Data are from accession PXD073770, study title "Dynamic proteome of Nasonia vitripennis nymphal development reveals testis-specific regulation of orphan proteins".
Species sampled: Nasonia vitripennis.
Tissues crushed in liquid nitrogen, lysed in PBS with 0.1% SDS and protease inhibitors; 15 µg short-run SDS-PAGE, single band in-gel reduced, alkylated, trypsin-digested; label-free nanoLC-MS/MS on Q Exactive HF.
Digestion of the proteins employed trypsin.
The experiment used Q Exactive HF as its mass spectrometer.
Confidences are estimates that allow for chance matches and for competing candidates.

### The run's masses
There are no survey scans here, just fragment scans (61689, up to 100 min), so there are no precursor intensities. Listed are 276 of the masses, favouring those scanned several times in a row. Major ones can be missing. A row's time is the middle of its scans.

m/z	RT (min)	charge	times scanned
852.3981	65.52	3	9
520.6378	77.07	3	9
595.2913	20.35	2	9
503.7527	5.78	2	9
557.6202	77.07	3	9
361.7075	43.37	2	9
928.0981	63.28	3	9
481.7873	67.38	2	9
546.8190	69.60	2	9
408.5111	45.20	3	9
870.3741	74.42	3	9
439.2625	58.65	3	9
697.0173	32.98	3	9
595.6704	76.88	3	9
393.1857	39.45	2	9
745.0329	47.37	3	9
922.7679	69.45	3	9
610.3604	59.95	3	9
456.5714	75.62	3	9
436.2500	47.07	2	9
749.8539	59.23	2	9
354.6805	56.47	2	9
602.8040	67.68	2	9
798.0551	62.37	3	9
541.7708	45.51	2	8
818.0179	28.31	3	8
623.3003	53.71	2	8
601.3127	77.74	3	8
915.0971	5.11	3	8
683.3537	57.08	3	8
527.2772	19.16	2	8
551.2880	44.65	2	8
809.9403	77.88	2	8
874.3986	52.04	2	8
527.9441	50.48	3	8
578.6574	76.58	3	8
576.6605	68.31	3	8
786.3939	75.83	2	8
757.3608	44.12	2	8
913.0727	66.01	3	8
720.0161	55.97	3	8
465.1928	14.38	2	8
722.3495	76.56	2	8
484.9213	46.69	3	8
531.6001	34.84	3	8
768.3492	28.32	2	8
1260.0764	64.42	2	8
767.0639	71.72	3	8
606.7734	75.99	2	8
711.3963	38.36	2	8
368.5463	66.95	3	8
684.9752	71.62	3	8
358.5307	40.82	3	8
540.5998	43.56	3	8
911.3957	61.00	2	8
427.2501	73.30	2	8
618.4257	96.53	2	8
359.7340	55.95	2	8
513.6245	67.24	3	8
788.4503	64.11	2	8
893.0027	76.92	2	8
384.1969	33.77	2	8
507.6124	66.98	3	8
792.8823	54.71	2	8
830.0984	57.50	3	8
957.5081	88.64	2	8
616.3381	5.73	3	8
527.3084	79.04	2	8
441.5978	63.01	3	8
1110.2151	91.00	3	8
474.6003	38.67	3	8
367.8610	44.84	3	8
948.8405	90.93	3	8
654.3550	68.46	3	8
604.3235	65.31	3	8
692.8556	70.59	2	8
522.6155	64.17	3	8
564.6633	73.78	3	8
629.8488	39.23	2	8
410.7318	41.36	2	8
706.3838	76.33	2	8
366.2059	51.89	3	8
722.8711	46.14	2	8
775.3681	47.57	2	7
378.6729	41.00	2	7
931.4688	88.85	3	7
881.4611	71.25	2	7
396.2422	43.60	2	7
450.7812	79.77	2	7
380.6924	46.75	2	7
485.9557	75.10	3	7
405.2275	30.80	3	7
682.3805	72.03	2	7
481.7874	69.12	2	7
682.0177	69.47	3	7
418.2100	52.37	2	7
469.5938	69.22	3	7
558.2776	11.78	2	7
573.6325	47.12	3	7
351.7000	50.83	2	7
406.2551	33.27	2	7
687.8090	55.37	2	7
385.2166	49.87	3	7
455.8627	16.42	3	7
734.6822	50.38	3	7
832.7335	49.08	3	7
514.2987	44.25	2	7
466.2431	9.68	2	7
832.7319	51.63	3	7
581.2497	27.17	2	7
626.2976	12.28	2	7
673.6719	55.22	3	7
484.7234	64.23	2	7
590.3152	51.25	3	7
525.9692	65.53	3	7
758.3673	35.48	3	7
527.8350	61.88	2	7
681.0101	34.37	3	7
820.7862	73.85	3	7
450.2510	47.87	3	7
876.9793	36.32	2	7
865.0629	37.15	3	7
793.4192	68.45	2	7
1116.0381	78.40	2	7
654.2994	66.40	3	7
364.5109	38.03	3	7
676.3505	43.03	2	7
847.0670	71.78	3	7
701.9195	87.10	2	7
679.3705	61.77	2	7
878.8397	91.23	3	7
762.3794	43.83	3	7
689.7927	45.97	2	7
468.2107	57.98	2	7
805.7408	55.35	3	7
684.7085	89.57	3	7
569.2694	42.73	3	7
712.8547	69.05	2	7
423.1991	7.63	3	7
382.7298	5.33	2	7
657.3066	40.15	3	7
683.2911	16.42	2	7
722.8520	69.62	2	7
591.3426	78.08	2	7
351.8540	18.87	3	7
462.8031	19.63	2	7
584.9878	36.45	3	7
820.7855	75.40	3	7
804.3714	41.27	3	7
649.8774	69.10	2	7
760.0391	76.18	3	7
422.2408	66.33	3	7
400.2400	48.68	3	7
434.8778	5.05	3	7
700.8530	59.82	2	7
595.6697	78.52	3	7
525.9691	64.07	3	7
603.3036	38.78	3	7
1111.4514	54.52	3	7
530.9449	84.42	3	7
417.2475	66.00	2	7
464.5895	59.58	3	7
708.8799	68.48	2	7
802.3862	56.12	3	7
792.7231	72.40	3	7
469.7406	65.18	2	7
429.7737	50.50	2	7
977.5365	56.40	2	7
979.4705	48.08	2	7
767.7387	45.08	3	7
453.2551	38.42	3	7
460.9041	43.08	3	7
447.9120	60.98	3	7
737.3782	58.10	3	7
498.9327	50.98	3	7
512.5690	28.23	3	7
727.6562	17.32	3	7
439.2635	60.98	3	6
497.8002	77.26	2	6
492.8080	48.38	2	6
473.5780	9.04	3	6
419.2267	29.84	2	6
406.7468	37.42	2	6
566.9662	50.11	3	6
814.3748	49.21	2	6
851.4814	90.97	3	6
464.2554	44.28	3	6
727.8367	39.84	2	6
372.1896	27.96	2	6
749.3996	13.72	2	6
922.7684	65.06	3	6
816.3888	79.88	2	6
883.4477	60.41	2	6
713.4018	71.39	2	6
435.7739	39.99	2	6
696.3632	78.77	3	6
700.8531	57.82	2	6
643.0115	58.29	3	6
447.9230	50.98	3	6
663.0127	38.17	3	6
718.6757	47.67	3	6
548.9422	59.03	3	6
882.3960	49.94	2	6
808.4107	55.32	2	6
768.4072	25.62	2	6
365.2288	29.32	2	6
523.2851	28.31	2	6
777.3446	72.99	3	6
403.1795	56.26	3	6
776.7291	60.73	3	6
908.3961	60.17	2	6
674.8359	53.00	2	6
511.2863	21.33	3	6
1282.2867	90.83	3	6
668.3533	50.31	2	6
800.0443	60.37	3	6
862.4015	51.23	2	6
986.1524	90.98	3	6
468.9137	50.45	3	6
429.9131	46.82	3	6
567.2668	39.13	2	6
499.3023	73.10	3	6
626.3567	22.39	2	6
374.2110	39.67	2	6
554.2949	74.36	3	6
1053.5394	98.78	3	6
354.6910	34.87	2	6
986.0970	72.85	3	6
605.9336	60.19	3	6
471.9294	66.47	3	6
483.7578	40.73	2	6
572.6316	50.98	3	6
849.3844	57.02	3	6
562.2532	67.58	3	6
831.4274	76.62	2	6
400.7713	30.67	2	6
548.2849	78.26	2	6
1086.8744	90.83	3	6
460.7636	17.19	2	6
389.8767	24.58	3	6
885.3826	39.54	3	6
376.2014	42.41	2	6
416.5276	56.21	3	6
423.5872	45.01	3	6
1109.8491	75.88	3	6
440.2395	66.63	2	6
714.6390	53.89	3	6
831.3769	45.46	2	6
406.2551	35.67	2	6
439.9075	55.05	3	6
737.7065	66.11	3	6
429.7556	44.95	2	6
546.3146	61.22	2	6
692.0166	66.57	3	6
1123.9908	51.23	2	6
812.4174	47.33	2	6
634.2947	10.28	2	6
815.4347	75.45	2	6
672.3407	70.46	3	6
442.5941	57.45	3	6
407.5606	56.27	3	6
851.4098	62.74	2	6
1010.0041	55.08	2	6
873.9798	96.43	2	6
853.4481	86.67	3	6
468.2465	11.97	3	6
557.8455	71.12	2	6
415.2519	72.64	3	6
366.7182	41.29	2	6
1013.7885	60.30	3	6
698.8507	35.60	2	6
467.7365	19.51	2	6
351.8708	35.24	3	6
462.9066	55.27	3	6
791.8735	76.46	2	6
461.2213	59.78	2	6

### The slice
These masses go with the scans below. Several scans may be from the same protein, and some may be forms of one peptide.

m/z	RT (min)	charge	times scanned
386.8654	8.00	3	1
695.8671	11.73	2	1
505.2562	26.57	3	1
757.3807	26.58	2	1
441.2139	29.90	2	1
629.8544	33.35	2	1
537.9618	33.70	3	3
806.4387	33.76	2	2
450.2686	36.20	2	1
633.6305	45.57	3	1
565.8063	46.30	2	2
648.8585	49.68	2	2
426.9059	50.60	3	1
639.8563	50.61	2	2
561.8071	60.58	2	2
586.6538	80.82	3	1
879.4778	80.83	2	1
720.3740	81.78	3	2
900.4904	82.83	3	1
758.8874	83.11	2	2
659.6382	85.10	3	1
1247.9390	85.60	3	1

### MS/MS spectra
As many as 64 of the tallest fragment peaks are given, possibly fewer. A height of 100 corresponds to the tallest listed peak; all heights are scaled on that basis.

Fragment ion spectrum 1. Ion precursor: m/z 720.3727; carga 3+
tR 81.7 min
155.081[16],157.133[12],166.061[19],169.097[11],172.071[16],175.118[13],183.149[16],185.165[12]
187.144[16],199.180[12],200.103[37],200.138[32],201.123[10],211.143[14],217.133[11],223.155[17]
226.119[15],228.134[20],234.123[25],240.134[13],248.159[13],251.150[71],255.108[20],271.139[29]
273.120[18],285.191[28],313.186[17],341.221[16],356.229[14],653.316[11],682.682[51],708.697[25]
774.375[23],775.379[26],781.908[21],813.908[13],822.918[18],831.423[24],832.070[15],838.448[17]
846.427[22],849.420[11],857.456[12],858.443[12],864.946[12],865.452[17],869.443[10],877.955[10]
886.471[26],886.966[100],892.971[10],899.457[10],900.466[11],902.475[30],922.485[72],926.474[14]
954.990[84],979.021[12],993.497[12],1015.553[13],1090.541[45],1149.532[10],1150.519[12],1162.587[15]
Assigned peaks:
- y2, 248.159
- y5, 653.316
- y15^2, 926.474
- y16^2, 954.990
- y17^3, 682.682
- b2, 251.150
- y9-NH3, 1149.532
- a2, 223.155
Call: LHGC[Carbamidomethyl]VLTLVERLDEEFTK
Conf.: 60%

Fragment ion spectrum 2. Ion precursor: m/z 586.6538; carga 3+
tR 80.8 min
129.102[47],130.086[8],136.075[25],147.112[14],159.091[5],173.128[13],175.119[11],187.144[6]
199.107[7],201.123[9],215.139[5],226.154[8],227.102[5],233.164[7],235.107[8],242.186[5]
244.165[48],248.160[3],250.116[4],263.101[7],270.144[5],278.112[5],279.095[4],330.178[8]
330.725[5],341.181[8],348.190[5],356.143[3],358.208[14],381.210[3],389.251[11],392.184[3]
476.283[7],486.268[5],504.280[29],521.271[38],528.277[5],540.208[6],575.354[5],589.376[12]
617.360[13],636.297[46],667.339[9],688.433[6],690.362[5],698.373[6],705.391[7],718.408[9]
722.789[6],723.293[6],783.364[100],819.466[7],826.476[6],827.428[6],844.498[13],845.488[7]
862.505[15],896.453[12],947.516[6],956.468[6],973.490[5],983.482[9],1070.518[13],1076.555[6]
Assigned peaks:
- y1, 147.112
- y2, 244.165
- y3, 358.208
- y4, 521.271
- y5, 636.297
- y6, 783.364
- y6^2, 392.184
- y7, 896.453
- y8, 983.482
- y9, 1070.518
- b2, 242.186
- b3, 389.251
- b4, 476.283
- b5, 589.376
- b6, 688.433
- b8, 862.505
- y1-H2O, 129.102
- y1-NH3, 130.086
- y2-H2O, 226.154
- y3-NH3, 341.181
- b8-H2O, 844.498
- b8-NH3, 845.488
- int. SI-CO, 173.128
- int. SI, 201.123
- int. FS, 235.107
- int. YN-CO, 250.116
- int. FD, 263.101
- int. YN, 278.112
- int. DY, 279.095
- int. FSI-H2O, 330.178
- int. FSI, 348.190
- int. FDYN, 540.208
- Y immonium, 136.075
Call: IKFSIVSSIFDYNPK
Conf.: 99%

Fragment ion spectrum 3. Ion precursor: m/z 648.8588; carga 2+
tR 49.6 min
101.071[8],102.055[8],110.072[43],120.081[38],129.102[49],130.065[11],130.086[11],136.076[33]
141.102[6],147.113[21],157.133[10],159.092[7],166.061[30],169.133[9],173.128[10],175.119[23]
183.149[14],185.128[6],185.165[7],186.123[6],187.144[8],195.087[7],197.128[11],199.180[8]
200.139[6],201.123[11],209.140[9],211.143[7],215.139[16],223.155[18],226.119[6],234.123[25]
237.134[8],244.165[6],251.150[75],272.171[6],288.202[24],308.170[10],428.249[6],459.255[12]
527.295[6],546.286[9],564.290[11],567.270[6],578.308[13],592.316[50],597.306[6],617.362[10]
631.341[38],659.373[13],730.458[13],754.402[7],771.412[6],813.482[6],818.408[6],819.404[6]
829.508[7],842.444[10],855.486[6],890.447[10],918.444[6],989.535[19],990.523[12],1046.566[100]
Assigned peaks:
- y1, 175.119
- y5, 617.362
- y6, 730.458
- y7, 829.508
- y8, 989.535
- y9, 1046.566
- y10^2, 592.316
- b2, 251.150
- b3, 308.170
- b5, 567.270
- a2, 223.155
- E immonium, 102.055
- H immonium, 110.072
Call: LHGC[Carbamidomethyl]VLTLVER
Conf.: 99%
Probable co-eluting peptide: VNAGHVPGADLGPVISPQSK, 3+, precursor 648.35. Ions: y1 147.113, y4 459.255, y5 546.286, y6 659.373, b10 918.444

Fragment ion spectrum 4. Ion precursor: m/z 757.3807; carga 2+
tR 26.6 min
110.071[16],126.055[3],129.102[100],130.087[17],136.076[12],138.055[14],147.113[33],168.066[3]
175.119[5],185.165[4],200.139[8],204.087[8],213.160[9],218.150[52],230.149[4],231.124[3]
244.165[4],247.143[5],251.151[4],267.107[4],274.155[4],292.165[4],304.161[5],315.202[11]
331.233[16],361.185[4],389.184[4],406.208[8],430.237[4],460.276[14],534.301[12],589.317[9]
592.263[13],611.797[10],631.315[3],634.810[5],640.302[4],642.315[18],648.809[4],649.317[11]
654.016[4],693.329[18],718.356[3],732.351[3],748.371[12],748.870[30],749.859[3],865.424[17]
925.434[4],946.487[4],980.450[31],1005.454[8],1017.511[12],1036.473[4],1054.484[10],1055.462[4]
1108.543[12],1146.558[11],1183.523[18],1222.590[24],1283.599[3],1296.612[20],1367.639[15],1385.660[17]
Assigned peaks:
- y1, 147.113
- y2, 218.150
- y3, 331.233
- y4, 460.276
- y5, 589.317
- y6, 718.356
- y7, 865.424
- y8, 980.450
- y9, 1108.543
- y10, 1222.590
- y10^2, 611.797
- y11, 1385.660
- y11^2, 693.329
- b2, 292.165
- b3, 406.208
- b4, 534.301
- b7, 925.434
- b8, 1054.484
- b9, 1183.523
- b9^2, 592.263
- b10, 1296.612
- b10^2, 648.809
- b11, 1367.639
- y1-H2O, 129.102
- y1-NH3, 130.087
- y2-H2O, 200.139
- b2-H2O, 274.155
- b3-NH3, 389.184
- b5-H2O, 631.315
- b8-H2O, 1036.473
- b10-NH3^2, 640.302
- p-H2O^2, 748.371
- p-NH3^2, 748.870
- Y immonium, 136.076
Call: KYNKDFEEEIAK
Conf.: 99%
Probable co-eluting peptide: TKHEATIADLEER, 2+, precursor 756.89. Ions: y1 175.119, b2 230.149, y2 304.161, y6 732.351, y8 946.487, y9 1017.511, y10 1146.558

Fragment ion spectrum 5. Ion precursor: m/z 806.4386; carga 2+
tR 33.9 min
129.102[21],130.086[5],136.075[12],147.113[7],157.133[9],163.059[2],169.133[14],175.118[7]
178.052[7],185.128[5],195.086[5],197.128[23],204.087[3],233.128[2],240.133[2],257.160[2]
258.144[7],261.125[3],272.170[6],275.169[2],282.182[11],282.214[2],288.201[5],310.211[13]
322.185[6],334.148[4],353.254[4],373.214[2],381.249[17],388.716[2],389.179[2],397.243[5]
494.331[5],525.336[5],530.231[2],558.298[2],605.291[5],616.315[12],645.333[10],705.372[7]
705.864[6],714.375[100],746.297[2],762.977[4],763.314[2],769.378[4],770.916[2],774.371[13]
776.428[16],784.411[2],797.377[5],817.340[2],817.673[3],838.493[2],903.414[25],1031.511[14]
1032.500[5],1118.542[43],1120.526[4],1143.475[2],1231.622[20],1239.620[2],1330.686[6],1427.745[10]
Assigned peaks:
- y1, 175.118
- y2, 272.170
- y3, 373.214
- y5, 558.298
- y6, 645.333
- y7, 774.371
- y8, 903.414
- y9, 1031.511
- y10, 1118.542
- y11, 1231.622
- y11^2, 616.315
- y12, 1330.686
- y13, 1427.745
- y13^2, 714.375
- y14^2, 770.916
- b2, 185.128
- b3, 282.182
- b4, 381.249
- b5, 494.331
- b8, 838.493
- y13-H2O^2, 705.372
- y13-NH3^2, 705.864
- a2, 157.133
- a4, 353.254
- int. PV-CO, 169.133
- int. PV, 197.128
- int. KE-H2O, 240.133
- int. KE, 258.144
- int. LPV, 310.211
- int. PVIS, 397.243
- int. PVISK, 525.336
Call: ALPVISKEESGQTPR
Conf.: 99%

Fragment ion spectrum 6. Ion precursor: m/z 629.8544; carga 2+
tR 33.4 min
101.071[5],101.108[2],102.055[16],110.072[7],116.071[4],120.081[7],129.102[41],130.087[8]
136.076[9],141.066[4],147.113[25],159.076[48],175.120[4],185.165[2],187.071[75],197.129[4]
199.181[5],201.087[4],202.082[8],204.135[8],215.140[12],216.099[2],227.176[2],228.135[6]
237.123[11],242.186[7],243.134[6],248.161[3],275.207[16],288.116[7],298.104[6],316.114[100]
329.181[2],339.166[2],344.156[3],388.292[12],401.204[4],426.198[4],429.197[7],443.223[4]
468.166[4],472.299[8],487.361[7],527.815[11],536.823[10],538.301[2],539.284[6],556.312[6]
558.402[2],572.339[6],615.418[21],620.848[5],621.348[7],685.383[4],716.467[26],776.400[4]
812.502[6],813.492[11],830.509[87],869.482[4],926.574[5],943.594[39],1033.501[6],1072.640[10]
Assigned peaks:
- y1, 147.113
- y2, 275.207
- y3, 388.292
- y4, 487.361
- y5, 558.402
- y6, 615.418
- y7, 716.467
- y8, 830.509
- y9, 943.594
- y9^2, 472.299
- y10, 1072.640
- y10^2, 536.823
- y11^2, 572.339
- b2, 187.071
- b3, 316.114
- b4, 429.197
- y1-H2O, 129.102
- y1-NH3, 130.087
- y8-H2O, 812.502
- y9-NH3, 926.574
- y10-H2O^2, 527.815
- b3-H2O, 298.104
- a2, 159.076
- a3, 288.116
- a4, 401.204
- p-H2O^2, 620.848
- int. AE, 201.087
- int. EI-CO, 215.140
- int. NT, 216.099
- int. IN, 228.135
- int. LK, 242.186
- int. EI, 243.134
- int. INT, 329.181
- int. NTGA, 344.156
- K immonium, 101.108
- E immonium, 102.055
- p-H2O^2 13C, 621.348
Call: DAEINTGAVLKK
Conf.: 99%

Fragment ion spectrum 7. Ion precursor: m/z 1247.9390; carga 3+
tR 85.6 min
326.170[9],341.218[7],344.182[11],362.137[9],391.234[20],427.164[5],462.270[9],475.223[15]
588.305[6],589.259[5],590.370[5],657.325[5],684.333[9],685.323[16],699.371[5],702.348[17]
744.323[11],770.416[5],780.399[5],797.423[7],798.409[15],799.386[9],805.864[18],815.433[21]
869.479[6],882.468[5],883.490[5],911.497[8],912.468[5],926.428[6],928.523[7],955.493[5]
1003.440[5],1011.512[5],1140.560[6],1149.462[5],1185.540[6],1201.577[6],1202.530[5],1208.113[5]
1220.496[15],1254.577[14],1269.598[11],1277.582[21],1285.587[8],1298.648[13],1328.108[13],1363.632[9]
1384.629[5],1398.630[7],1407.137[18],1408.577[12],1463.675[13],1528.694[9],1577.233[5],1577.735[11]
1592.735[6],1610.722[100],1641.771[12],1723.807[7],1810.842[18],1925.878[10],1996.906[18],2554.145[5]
Assigned peaks:
- y3, 391.234
- y4, 462.270
- y5, 590.370
- y7, 882.468
- y8, 1011.512
- y9, 1140.560
- y10, 1269.598
- y11, 1384.629
- y13, 1610.722
- y13^2, 805.864
- y14, 1723.807
- y15, 1810.842
- y16, 1925.878
- y17, 1996.906
- y22, 2554.145
- y22^2, 1277.582
- y23^2, 1328.108
- y24^2, 1363.632
- y25^2, 1407.137
- y26^2, 1463.675
- y28^2, 1577.233
- b3, 344.182
- b4, 475.223
- b5, 588.305
- b6, 702.348
- b7, 815.433
- b8, 928.523
- y25-NH3^2, 1398.630
- b3-H2O, 326.170
- b6-H2O, 684.333
- b6-NH3, 685.323
- b7-H2O, 797.423
- b7-NH3, 798.409
- b8-NH3, 911.497
- int. LNL, 341.218
- int. TEM, 362.137
- y28^2 13C, 1577.735
Call: ITEMLNLLSATPDMTIADSIPEDEEEYEKAPFK via the M+1 peak
Conf.: 99%

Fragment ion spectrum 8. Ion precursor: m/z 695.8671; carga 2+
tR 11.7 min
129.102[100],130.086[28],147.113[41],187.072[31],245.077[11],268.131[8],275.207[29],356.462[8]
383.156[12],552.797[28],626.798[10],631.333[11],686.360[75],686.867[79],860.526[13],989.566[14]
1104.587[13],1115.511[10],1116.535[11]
Assigned peaks:
- y1, 147.113
- y2, 275.207
- y7, 860.526
- y8, 989.566
- y9, 1104.587
- y9^2, 552.797
- b2, 187.072
- b10, 1115.511
- y1-H2O, 129.102
- y1-NH3, 130.086
- b3-H2O, 268.131
- b4-H2O, 383.156
- p-H2O^2, 686.360
- int. DE, 245.077
- p-H2O^2 13C, 686.867
Call: EGVDEESKQIKK via the M+1 peak
Conf.: 99%

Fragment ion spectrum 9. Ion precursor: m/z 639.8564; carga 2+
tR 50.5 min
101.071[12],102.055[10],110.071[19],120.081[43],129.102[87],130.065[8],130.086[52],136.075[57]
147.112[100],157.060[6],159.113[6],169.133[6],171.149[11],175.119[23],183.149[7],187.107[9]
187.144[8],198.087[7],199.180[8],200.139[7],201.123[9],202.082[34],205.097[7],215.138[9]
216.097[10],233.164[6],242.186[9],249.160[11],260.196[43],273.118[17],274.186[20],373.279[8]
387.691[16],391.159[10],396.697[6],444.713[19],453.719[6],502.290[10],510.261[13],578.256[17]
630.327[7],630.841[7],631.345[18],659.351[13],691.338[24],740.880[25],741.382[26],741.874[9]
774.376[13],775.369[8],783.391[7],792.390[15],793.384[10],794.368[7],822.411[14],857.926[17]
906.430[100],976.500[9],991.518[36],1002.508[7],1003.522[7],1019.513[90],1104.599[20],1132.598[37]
Assigned peaks:
- y1, 147.112
- y2, 260.196
- y3, 373.279
- b4, 578.256
- b5, 691.338
- b6, 792.390
- b6^2, 396.697
- b7, 906.430
- b7^2, 453.719
- b8, 1019.513
- b8^2, 510.261
- b9, 1132.598
- y1-H2O, 129.102
- y1-NH3, 130.086
- y2-H2O, 242.186
- y9-H2O, 1104.599
- b6-H2O, 774.376
- b6-H2O^2, 387.691
- b7-H2O^2, 444.713
- a8, 991.518
- p-NH3^2, 631.345
- int. IT-CO, 187.144
- int. TN-H2O, 198.087
- int. IT, 215.138
- int. TN, 216.097
- E immonium, 102.055
- Y immonium, 136.075
Call: RYEEITNLIK
Conf.: 99%

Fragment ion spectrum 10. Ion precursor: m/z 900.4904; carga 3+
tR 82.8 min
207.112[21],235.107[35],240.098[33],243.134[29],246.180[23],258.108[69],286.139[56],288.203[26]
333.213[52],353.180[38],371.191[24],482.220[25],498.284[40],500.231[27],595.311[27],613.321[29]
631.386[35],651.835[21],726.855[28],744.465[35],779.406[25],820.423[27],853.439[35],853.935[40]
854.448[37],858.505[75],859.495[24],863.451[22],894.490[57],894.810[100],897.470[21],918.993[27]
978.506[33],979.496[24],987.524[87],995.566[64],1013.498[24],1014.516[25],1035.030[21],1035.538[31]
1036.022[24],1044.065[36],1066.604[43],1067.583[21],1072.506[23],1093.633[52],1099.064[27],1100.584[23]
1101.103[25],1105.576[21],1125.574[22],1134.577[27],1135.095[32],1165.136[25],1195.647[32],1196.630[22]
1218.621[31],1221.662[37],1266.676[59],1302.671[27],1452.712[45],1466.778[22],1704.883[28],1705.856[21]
Assigned peaks:
- y2, 246.180
- y3, 333.213
- y7, 631.386
- y8, 744.465
- y9, 858.505
- y10, 995.566
- y10^2, 498.284
- y11, 1066.604
- y12, 1195.647
- y13, 1266.676
- y15, 1466.778
- y18^2, 918.993
- y19^2, 987.524
- y20^2, 1044.065
- y22^2, 1165.136
- y23^2, 1221.662
- b2, 258.108
- b3, 371.191
- b4, 500.231
- b5, 613.321
- b7, 863.451
- b9, 1105.576
- b15, 1704.883
- b17^2, 978.506
- b18^2, 1035.030
- b20^2, 1099.064
- b21^2, 1134.577
- y20-NH3^2, 1035.538
- b2-H2O, 240.098
- b3-H2O, 353.180
- b4-H2O, 482.220
- b5-H2O, 595.311
- b11-H2O, 1302.671
- b11-H2O^2, 651.835
- b21-H2O^2, 1125.574
- b23-H2O^2, 1218.621
- p-H2O^3, 894.490
- p-NH3^3, 894.810
- int. IE, 243.134
Call: EQIELLHELQSIAEAHNLGAAVSVK
Conf.: 90%

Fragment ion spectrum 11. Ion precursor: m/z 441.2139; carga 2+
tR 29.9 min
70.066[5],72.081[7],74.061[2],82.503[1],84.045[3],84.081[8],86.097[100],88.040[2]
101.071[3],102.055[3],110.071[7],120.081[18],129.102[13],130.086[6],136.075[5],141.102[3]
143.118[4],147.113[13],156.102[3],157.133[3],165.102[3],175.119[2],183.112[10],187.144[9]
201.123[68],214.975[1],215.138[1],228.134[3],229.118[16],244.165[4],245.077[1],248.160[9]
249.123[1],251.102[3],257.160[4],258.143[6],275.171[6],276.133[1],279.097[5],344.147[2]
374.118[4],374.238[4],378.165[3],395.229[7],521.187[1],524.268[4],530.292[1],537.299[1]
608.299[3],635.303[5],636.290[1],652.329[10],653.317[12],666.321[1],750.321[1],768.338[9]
Assigned peaks:
- y1, 147.113
- y2, 248.160
- y3, 395.229
- y4, 524.268
- y5, 653.317
- y6, 768.338
- b2, 229.118
- y1-H2O, 129.102
- y1-NH3, 130.086
- y5-H2O, 635.303
- y5-NH3, 636.290
- y6-H2O, 750.321
- a2, 201.123
- int. DE, 245.077
- int. FT, 249.123
- int. DEE, 374.118
- int. EFT, 378.165
- int. DEEF, 521.187
- T immonium, 74.061
- E-H2O immonium, 84.045
- K-NH3 immonium, 84.081
- L/I immonium, 86.097
- D immonium, 88.040
- E immonium, 102.055
- F immonium, 120.081
Call: LDEEFTK
Conf.: 90%
Probable co-eluting peptide: DIDYVQK, 2+, precursor 440.72. Ions: y2 275.171, b3 344.147, y3 374.238, y4 537.299, y5 652.329

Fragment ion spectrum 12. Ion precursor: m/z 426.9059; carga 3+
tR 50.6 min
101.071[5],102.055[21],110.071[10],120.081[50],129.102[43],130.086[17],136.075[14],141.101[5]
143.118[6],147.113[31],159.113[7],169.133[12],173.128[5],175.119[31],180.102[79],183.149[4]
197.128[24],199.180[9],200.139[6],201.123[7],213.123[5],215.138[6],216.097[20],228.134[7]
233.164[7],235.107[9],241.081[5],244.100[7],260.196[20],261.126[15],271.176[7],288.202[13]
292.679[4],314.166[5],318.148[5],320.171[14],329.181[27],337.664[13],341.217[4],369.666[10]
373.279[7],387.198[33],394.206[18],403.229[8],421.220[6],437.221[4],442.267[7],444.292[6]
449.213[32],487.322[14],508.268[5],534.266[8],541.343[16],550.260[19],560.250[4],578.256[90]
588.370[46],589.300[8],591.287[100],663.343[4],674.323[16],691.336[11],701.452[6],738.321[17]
The same neutral mass as scan 9, at another charge and at about the same time. Shared peaks include that scan's b4, b5, y1, y2 and y3.
Assigned peaks:
- y1, 147.113
- y2, 260.196
- y3, 373.279
- y4, 487.322
- y5, 588.370
- y6, 701.452
- b2, 320.171
- b3, 449.213
- b4, 578.256
- b5, 691.336
- y1-H2O, 129.102
- y1-NH3, 130.086
- b4-H2O, 560.250
- a3, 421.220
- a4, 550.260
- a5, 663.343
- int. ITN, 329.181
- int. NLI, 341.217
- int. ITNL, 442.267
- E immonium, 102.055
- Y immonium, 136.075
Call: RYEEITNLIK
Conf.: 99%
Probable co-eluting peptide: LM[Oxidation]GFPDR, 2+, precursor 426.21. Ions: y1 175.119, b2 261.126, b3 318.148, y3 387.198, y4 534.266, y5 591.287, y6 738.321

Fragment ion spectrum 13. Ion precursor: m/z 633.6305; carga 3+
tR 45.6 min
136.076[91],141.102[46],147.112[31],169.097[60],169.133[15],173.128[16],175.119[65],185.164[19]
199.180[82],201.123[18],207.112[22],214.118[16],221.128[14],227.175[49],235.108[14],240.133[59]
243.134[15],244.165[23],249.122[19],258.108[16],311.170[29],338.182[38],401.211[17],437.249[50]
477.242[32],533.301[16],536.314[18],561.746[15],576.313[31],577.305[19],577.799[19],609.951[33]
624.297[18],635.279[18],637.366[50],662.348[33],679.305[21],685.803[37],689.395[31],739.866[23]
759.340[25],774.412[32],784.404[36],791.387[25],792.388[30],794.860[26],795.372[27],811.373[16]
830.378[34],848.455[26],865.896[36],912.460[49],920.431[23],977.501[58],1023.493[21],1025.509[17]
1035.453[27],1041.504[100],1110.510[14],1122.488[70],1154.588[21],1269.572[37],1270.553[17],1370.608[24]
Assigned peaks:
- y1, 175.119
- y4, 533.301
- y5, 662.348
- y6, 791.387
- y7, 920.431
- y8, 1035.453
- y9, 1122.488
- y9^2, 561.746
- y10, 1269.572
- y10^2, 635.279
- y11, 1370.608
- y11^2, 685.803
- y12^2, 759.340
- y13^2, 794.860
- y14^2, 830.378
- y15^2, 865.896
- y16^3, 609.951
- b2, 169.097
- b3, 240.133
- b4, 311.170
- a2, 141.102
- int. AAA, 214.118
Call: APAAAFTFSDEEEETKR
Conf.: 99%
Probable co-eluting peptide: ILEQM[Oxidation]TVVYR, 2+, precursor 634.34. Ions: b2 227.175, y2 338.182, y3 437.249, y4 536.314, y5 637.366, y6 784.404, y7 912.460, y8 1041.504, y9 1154.588

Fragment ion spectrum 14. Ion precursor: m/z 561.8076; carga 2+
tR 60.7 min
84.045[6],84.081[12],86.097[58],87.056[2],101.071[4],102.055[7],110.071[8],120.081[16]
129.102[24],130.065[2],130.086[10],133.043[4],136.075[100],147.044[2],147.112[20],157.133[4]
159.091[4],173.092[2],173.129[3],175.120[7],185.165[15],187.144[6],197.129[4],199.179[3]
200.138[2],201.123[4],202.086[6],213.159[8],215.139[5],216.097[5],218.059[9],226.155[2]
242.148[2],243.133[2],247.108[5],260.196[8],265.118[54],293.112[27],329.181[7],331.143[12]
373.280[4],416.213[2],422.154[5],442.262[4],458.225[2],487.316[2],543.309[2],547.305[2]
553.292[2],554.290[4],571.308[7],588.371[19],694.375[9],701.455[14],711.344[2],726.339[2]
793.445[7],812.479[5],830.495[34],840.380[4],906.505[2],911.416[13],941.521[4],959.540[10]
Against scan 12, the neutral mass is about 156.10 Da lighter. Recurring here: scan 12's y1, y2, y3, y5 and y6. Moved by the same mass: that scan's b3 to 293.112 (b2 here), b4 to 422.154 (b3 here).
Assigned peaks:
- y1, 147.112
- y2, 260.196
- y3, 373.280
- y5, 588.371
- y6, 701.455
- y7, 830.495
- y8, 959.540
- b2, 293.112
- b3, 422.154
- y1-H2O, 129.102
- y1-NH3, 130.086
- y7-H2O, 812.479
- y8-H2O, 941.521
- a2, 265.118
- p-NH3^2, 553.292
- int. IT-CO, 187.144
- int. IT-H2O, 197.129
- int. IT, 215.139
- int. TN, 216.097
- int. EI, 243.133
- int. ITN, 329.181
- int. ITNL, 442.262
- int. EITN, 458.225
- E-H2O immonium, 84.045
- K-NH3 immonium, 84.081
- L/I immonium, 86.097
- N immonium, 87.056
- E immonium, 102.055
- Y immonium, 136.075
Call: YEEITNLIK
Conf.: 99%

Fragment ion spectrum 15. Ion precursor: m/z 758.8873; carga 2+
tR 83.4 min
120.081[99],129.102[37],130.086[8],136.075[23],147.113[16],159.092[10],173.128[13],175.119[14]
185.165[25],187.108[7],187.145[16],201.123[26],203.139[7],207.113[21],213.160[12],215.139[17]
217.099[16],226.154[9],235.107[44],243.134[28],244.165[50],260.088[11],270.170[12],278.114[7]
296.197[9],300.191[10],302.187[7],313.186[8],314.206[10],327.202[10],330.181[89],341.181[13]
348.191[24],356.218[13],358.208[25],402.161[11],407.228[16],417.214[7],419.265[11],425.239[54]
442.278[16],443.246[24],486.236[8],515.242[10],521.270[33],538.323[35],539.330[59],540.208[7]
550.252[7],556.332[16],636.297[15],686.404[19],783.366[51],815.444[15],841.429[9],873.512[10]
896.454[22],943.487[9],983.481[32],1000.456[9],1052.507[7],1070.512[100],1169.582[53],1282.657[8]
Relative to scan 2, the neutral mass is about 241.18 Da lighter. The peaks in common include scan 2's y2, y3, y4, y5, y6, y7, y8 and y9. Moved by the same mass: scan 2's b4 to 235.107 (b2 here), b5 to 348.191 (b3 here).
Assigned peaks:
- y1, 147.113
- y2, 244.165
- y3, 358.208
- y4, 521.270
- y5, 636.297
- y6, 783.366
- y7, 896.454
- y8, 983.481
- y9, 1070.512
- y10, 1169.582
- y11, 1282.657
- b2, 235.107
- b3, 348.191
- y1-H2O, 129.102
- y1-NH3, 130.086
- y2-H2O, 226.154
- y3-NH3, 341.181
- y9-H2O, 1052.507
- b2-H2O, 217.099
- b3-H2O, 330.181
- a2, 207.113
- int. SI-CO, 173.128
- int. IV-CO, 185.165
- int. VS, 187.108
- int. SI, 201.123
- int. IV, 213.160
- int. YN, 278.114
- int. SIV, 300.191
- int. FDYN, 540.208
- F immonium, 120.081
- Y immonium, 136.075
Call: FSIVSSIFDYNPK
Conf.: 99%

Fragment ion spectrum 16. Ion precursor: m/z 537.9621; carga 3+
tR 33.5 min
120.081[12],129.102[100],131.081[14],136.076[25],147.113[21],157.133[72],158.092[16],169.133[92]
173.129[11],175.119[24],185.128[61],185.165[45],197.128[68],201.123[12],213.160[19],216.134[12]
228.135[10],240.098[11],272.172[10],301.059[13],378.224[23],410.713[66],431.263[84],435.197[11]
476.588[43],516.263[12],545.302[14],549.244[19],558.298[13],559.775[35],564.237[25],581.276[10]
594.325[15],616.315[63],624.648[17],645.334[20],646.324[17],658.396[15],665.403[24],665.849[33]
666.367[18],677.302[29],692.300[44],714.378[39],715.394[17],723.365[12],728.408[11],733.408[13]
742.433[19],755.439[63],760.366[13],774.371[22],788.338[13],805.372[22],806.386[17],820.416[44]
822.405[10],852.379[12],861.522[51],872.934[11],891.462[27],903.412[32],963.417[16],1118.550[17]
Same neutral mass as scan 5, in a different charge state and at about the same time. The peaks in common include scan 5's y2, y5, y6, y7, y8, y10, y11^2 and y13^2.
Assigned peaks:
- y1, 175.119
- y2, 272.172
- y5, 558.298
- y6, 645.334
- y7, 774.371
- y8, 903.412
- y9^2, 516.263
- y10, 1118.550
- y10^2, 559.775
- y11^2, 616.315
- y12^2, 665.849
- y13^2, 714.378
- y13^3, 476.588
- b2, 185.128
- y1-NH3, 158.092
- a2, 157.133
Call: ALPVISKEESGQTPR
Conf.: 99%
Probable co-eluting peptide: ALAPEYAAAAK, 2+, precursor 538.29. Ions: y1 147.113, y5 431.263, y6 594.325, y7 723.365, y8 820.416, y9 891.462

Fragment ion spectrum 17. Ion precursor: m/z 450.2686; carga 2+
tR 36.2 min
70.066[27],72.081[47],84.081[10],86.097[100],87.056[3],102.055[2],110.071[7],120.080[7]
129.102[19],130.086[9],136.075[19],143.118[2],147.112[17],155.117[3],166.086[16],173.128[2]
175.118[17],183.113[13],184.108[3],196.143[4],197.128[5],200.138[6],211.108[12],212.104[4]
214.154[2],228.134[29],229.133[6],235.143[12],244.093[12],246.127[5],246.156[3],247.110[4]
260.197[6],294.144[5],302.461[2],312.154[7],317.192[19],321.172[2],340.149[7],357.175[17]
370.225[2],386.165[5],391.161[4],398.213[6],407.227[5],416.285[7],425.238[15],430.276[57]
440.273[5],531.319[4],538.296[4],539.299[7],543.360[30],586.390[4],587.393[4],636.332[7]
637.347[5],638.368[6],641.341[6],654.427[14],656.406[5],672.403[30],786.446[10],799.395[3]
Assigned peaks:
- y1, 175.118
- y2, 246.156
- y3, 317.192
- y4, 430.276
- y5, 543.360
- y6, 672.403
- y7, 786.446
- b2, 228.134
- b3, 357.175
- b2-NH3, 211.108
- b3-NH3, 340.149
- a2, 200.138
- int. NE, 244.093
- L/I immonium, 86.097
- N immonium, 87.056
- E immonium, 102.055
Call: LNEIIAAR
Conf.: 99%

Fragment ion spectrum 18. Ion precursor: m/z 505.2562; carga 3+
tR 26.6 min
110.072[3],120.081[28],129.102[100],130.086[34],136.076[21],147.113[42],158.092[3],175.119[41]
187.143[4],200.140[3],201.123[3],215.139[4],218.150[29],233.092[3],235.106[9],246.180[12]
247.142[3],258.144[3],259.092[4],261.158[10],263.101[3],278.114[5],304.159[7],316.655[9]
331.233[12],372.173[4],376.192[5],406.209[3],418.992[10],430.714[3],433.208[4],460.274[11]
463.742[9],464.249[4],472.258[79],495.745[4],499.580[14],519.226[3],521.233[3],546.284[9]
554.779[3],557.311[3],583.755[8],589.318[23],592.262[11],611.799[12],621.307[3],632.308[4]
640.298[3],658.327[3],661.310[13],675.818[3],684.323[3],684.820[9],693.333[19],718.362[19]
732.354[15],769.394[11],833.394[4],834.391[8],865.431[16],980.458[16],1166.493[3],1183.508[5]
The same neutral mass as scan 4, at another charge and at about the same time. Recurring here: that scan's y3, y4, y5, y6, y7, y8, y10^2 and y11^2.
Assigned peaks:
- y1, 147.113
- y2, 218.150
- y3, 331.233
- y4, 460.274
- y5, 589.318
- y6, 718.362
- y7, 865.431
- y8, 980.458
- y9^2, 554.779
- y10^2, 611.799
- y11^2, 693.333
- b3, 406.209
- b9, 1183.508
- b9^2, 592.262
- b11^2, 684.323
- y1-H2O, 129.102
- y1-NH3, 130.086
- y2-H2O, 200.140
- y2-NH3, 201.123
- y11-NH3^2, 684.820
- b5-NH3, 632.308
- b5-NH3^2, 316.655
- b8-NH3^2, 519.226
- b9-NH3, 1166.493
- b9-NH3^2, 583.755
- b10-NH3^2, 640.298
- b11-NH3^2, 675.818
- p-NH3^3, 499.580
- int. DF-CO, 235.106
- int. EE, 259.092
- int. DF, 263.101
- int. YN, 278.114
- int. EEI, 372.173
- int. YNKD, 521.233
- F immonium, 120.081
- Y immonium, 136.076
Call: KYNKDFEEEIAK
Conf.: 99%

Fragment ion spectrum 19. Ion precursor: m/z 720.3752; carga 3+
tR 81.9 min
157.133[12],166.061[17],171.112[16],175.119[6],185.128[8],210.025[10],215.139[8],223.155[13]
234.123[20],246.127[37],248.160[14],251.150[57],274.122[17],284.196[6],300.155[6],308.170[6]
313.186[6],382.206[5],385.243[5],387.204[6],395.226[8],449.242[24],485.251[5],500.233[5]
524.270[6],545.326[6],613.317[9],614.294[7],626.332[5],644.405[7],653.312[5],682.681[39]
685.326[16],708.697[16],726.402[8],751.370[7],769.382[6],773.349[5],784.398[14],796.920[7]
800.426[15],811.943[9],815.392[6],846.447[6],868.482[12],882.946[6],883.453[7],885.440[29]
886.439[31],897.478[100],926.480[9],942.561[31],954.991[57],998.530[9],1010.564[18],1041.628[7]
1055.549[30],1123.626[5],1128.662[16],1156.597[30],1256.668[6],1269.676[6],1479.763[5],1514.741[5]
Relative to scan 3, the neutral mass is about 862.40 Da heavier. Recurring here: that scan's b2 and b3. Moved by the same mass: that scan's y5 to 1479.763 (y12 here).
Assigned peaks:
- y2, 248.160
- y3, 395.226
- y4, 524.270
- y5, 653.312
- y12, 1479.763
- y13^2, 796.920
- y15^2, 926.480
- y16^2, 954.991
- y17^3, 682.681
- b2, 251.150
- b3, 308.170
- b15^2, 882.946
- a2, 223.155
- b15^2 13C, 883.453
Call: LHGC[Carbamidomethyl]VLTLVERLDEEFTK
Conf.: 90%
Probable co-eluting peptide: ALQSVGQIVGEVLK, 2+, precursor 720.93. Ions: b2 185.128, b3 313.186, y5 545.326, y9 942.561, y10 1041.628, y11 1128.662

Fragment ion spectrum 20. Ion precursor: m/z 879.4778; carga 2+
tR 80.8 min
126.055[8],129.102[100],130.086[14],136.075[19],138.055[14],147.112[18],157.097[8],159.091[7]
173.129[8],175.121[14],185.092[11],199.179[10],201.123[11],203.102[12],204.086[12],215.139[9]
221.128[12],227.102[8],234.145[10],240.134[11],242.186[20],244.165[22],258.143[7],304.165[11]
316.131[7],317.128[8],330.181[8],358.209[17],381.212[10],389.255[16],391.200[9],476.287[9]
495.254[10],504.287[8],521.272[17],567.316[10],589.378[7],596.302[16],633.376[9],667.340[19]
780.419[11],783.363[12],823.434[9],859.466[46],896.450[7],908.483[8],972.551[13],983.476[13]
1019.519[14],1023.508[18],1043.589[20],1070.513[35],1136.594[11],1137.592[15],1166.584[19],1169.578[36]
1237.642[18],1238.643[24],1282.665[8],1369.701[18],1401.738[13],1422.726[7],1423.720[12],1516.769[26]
The same neutral mass as scan 2, at another charge and at about the same time. Shared peaks include that scan's y1, y2, y3, y4, y6, y7, y8 and y9.
Assigned peaks:
- y1, 147.112
- y2, 244.165
- y3, 358.209
- y4, 521.272
- y6, 783.363
- y7, 896.450
- y8, 983.476
- y9, 1070.513
- y10, 1169.578
- y11, 1282.665
- y12, 1369.701
- y13, 1516.769
- b2, 242.186
- b3, 389.255
- b4, 476.287
- b5, 589.378
- y1-H2O, 129.102
- y1-NH3, 130.086
- Y immonium, 136.075
Call: IKFSIVSSIFDYNPK
Conf.: 99%
Probable co-eluting peptide: TTMGQTLDQLATNFSK, 2+, precursor 878.43. Ions: b2 203.102, y2 234.145, y3 381.212, y4 495.254, y5 596.302, y6 667.340, y7 780.419, y8 908.483, y9 1023.508, y10 1136.594, y11 1237.642, y13 1422.726

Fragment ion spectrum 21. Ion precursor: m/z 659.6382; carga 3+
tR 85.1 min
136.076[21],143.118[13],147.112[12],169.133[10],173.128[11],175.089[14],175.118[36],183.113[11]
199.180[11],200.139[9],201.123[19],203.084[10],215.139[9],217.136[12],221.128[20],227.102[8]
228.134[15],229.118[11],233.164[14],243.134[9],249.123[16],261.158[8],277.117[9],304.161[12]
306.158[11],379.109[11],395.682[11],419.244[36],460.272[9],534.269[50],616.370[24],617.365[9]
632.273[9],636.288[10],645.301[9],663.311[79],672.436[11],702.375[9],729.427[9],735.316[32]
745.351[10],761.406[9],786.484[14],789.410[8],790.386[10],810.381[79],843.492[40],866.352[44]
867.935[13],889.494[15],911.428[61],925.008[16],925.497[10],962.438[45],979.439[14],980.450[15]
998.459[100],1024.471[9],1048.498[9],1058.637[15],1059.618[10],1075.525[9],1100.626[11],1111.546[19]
Assigned peaks:
- y1, 175.118
- y2, 306.158
- y3, 419.244
- y4, 534.269
- y5, 663.311
- y6, 810.381
- y7, 911.428
- y8, 998.459
- y9, 1111.546
- b6, 735.316
- b7, 866.352
- b8, 979.439
- y5-H2O, 645.301
- y8-H2O, 980.450
- int. LS-CO, 173.128
- int. LS-H2O, 183.113
- int. LS, 201.123
- int. TF-CO, 221.128
- int. DL, 229.118
- int. TF, 249.123
- int. FE, 277.117
- int. MSC[Carbamidomethyl], 379.109
Call: IKDMSC[Carbamidomethyl]MLSTFEDLMR
Conf.: 99%

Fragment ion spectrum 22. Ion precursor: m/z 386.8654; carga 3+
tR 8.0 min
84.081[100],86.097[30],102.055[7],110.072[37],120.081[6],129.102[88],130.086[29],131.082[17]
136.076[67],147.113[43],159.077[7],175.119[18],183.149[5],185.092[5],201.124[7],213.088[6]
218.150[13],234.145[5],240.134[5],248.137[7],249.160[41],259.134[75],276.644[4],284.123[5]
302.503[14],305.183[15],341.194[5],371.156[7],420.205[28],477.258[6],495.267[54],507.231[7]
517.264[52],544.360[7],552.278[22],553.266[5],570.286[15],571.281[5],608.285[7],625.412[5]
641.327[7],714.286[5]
Assigned peaks:
- y1, 147.113
- y2, 234.145
- y3, 305.183
- y4, 420.205
- y5, 517.264
- y5^2, 259.134
- b5, 570.286
- b6, 641.327
- y1-H2O, 129.102
- y1-NH3, 130.086
- y6-NH3, 571.281
- b2-NH3, 240.134
- b2-H2O^2, 120.081
- b3-NH3^2, 185.092
- b5-H2O, 552.278
- b5-NH3, 553.266
- b5-H2O^2, 276.644
- int. APD, 284.123
- int. SAPD, 371.156
- K-NH3 immonium, 84.081
- E immonium, 102.055
Call: KQEPSAPDASK via the M+1 peak
Conf.: 99%

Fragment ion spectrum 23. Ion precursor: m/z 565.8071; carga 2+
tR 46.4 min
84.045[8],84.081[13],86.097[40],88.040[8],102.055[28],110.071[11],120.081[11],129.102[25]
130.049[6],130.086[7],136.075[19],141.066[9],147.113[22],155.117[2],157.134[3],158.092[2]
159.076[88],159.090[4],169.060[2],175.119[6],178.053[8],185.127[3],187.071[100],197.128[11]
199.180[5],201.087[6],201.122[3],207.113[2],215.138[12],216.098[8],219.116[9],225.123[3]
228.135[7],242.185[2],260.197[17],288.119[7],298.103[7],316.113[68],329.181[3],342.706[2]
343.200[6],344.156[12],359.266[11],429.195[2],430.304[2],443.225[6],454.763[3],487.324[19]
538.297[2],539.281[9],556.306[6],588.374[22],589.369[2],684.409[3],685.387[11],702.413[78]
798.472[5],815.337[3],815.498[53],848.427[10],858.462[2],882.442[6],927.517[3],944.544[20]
Relative to scan 6, this peptide measures about 128.09 Da lighter. Shared peaks include that scan's b2, b3, b4 and y1. Shifted by that mass: that scan's y3 to 260.197 (y2 here), y4 to 359.266 (y3 here), y5 to 430.304 (y4 here), y6 to 487.324 (y5 here), y7 to 588.374 (y6 here).
Assigned peaks:
- y1, 147.113
- y2, 260.197
- y3, 359.266
- y4, 430.304
- y5, 487.324
- y6, 588.374
- y7, 702.413
- y8, 815.498
- y9, 944.544
- b2, 187.071
- b3, 316.113
- b4, 429.195
- y1-H2O, 129.102
- y1-NH3, 130.086
- y2-H2O, 242.185
- y7-H2O, 684.409
- y7-NH3, 685.387
- y7-H2O^2, 342.706
- y7-NH3^2, 343.200
- y8-NH3, 798.472
- y9-NH3, 927.517
- b2-H2O, 169.060
- b3-H2O, 298.103
- a1, 88.040
- a2, 159.076
- a3, 288.119
- int. AE, 201.087
- int. NT, 216.098
- int. IN, 228.135
- int. INT, 329.181
- int. NTGA, 344.156
- E-H2O immonium, 84.045
- K-NH3 immonium, 84.081
- L/I immonium, 86.097
- E immonium, 102.055
Call: DAEINTGAVLK
Conf.: 99%

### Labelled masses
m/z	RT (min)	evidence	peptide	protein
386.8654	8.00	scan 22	KQEPSAPDASK via the M+1 peak	Eukaryotic translation initiation factor 3 subunit C (A0A7M7QF20)
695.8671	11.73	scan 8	EGVDEESKQIKK via the M+1 peak	Eukaryotic translation initiation factor 3 subunit C (A0A7M7QF20)
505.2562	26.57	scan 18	KYNKDFEEEIAK	Eukaryotic translation initiation factor 3 subunit C (A0A7M7QF20)
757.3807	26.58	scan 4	KYNKDFEEEIAK	Eukaryotic translation initiation factor 3 subunit C (A0A7M7QF20)
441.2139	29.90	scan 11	LDEEFTK	Eukaryotic translation initiation factor 3 subunit C (A0A7M7QF20)
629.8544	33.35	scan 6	DAEINTGAVLKK	Eukaryotic translation initiation factor 3 subunit C (A0A7M7QF20)
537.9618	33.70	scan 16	ALPVISKEESGQTPR	Eukaryotic translation initiation factor 3 subunit C (A0A7M7QF20)
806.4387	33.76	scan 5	ALPVISKEESGQTPR	Eukaryotic translation initiation factor 3 subunit C (A0A7M7QF20)
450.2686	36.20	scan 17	LNEIIAAR	Eukaryotic translation initiation factor 3 subunit C (A0A7M7QF20)
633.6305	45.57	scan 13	APAAAFTFSDEEEETKR	Eukaryotic translation initiation factor 3 subunit C (A0A7M7QF20)
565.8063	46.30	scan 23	DAEINTGAVLK	Eukaryotic translation initiation factor 3 subunit C (A0A7M7QF20)
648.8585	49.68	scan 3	LHGC[Carbamidomethyl]VLTLVER	Eukaryotic translation initiation factor 3 subunit C (A0A7M7QF20)
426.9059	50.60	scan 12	RYEEITNLIK	Eukaryotic translation initiation factor 3 subunit C (A0A7M7QF20)
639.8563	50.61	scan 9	RYEEITNLIK	Eukaryotic translation initiation factor 3 subunit C (A0A7M7QF20)
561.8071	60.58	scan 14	YEEITNLIK	Eukaryotic translation initiation factor 3 subunit C (A0A7M7QF20)
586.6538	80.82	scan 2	IKFSIVSSIFDYNPK	Eukaryotic translation initiation factor 3 subunit C (A0A7M7QF20)
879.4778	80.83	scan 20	IKFSIVSSIFDYNPK	Eukaryotic translation initiation factor 3 subunit C (A0A7M7QF20)
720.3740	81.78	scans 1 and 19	LHGC[Carbamidomethyl]VLTLVERLDEEFTK	Eukaryotic translation initiation factor 3 subunit C (A0A7M7QF20)
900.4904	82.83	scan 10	EQIELLHELQSIAEAHNLGAAVSVK	Eukaryotic translation initiation factor 3 subunit C (A0A7M7QF20)
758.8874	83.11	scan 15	FSIVSSIFDYNPK	Eukaryotic translation initiation factor 3 subunit C (A0A7M7QF20)
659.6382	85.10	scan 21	IKDMSC[Carbamidomethyl]MLSTFEDLMR	Eukaryotic translation initiation factor 3 subunit C (A0A7M7QF20)
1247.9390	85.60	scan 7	ITEMLNLLSATPDMTIADSIPEDEEEYEKAPFK via the M+1 peak	Eukaryotic translation initiation factor 3 subunit C (A0A7M7QF20)

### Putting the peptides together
- Scans 2, 3, 4, 5, 6, 7, 8, 9, 10, 11, 12, 13, 14, 15, 16, 17, 18, 19, 20, 21, 22 and 23: 18 peptides of Eukaryotic translation initiation factor 3 subunit C (A0A7M7QF20). These scans cover residues 25-41, 50-59, 67-82, 87-101, 144-155, 186-196, 243-254, 298-317, 326-365 and 382-432 of its 886 residues. Scan 1 may belong here too.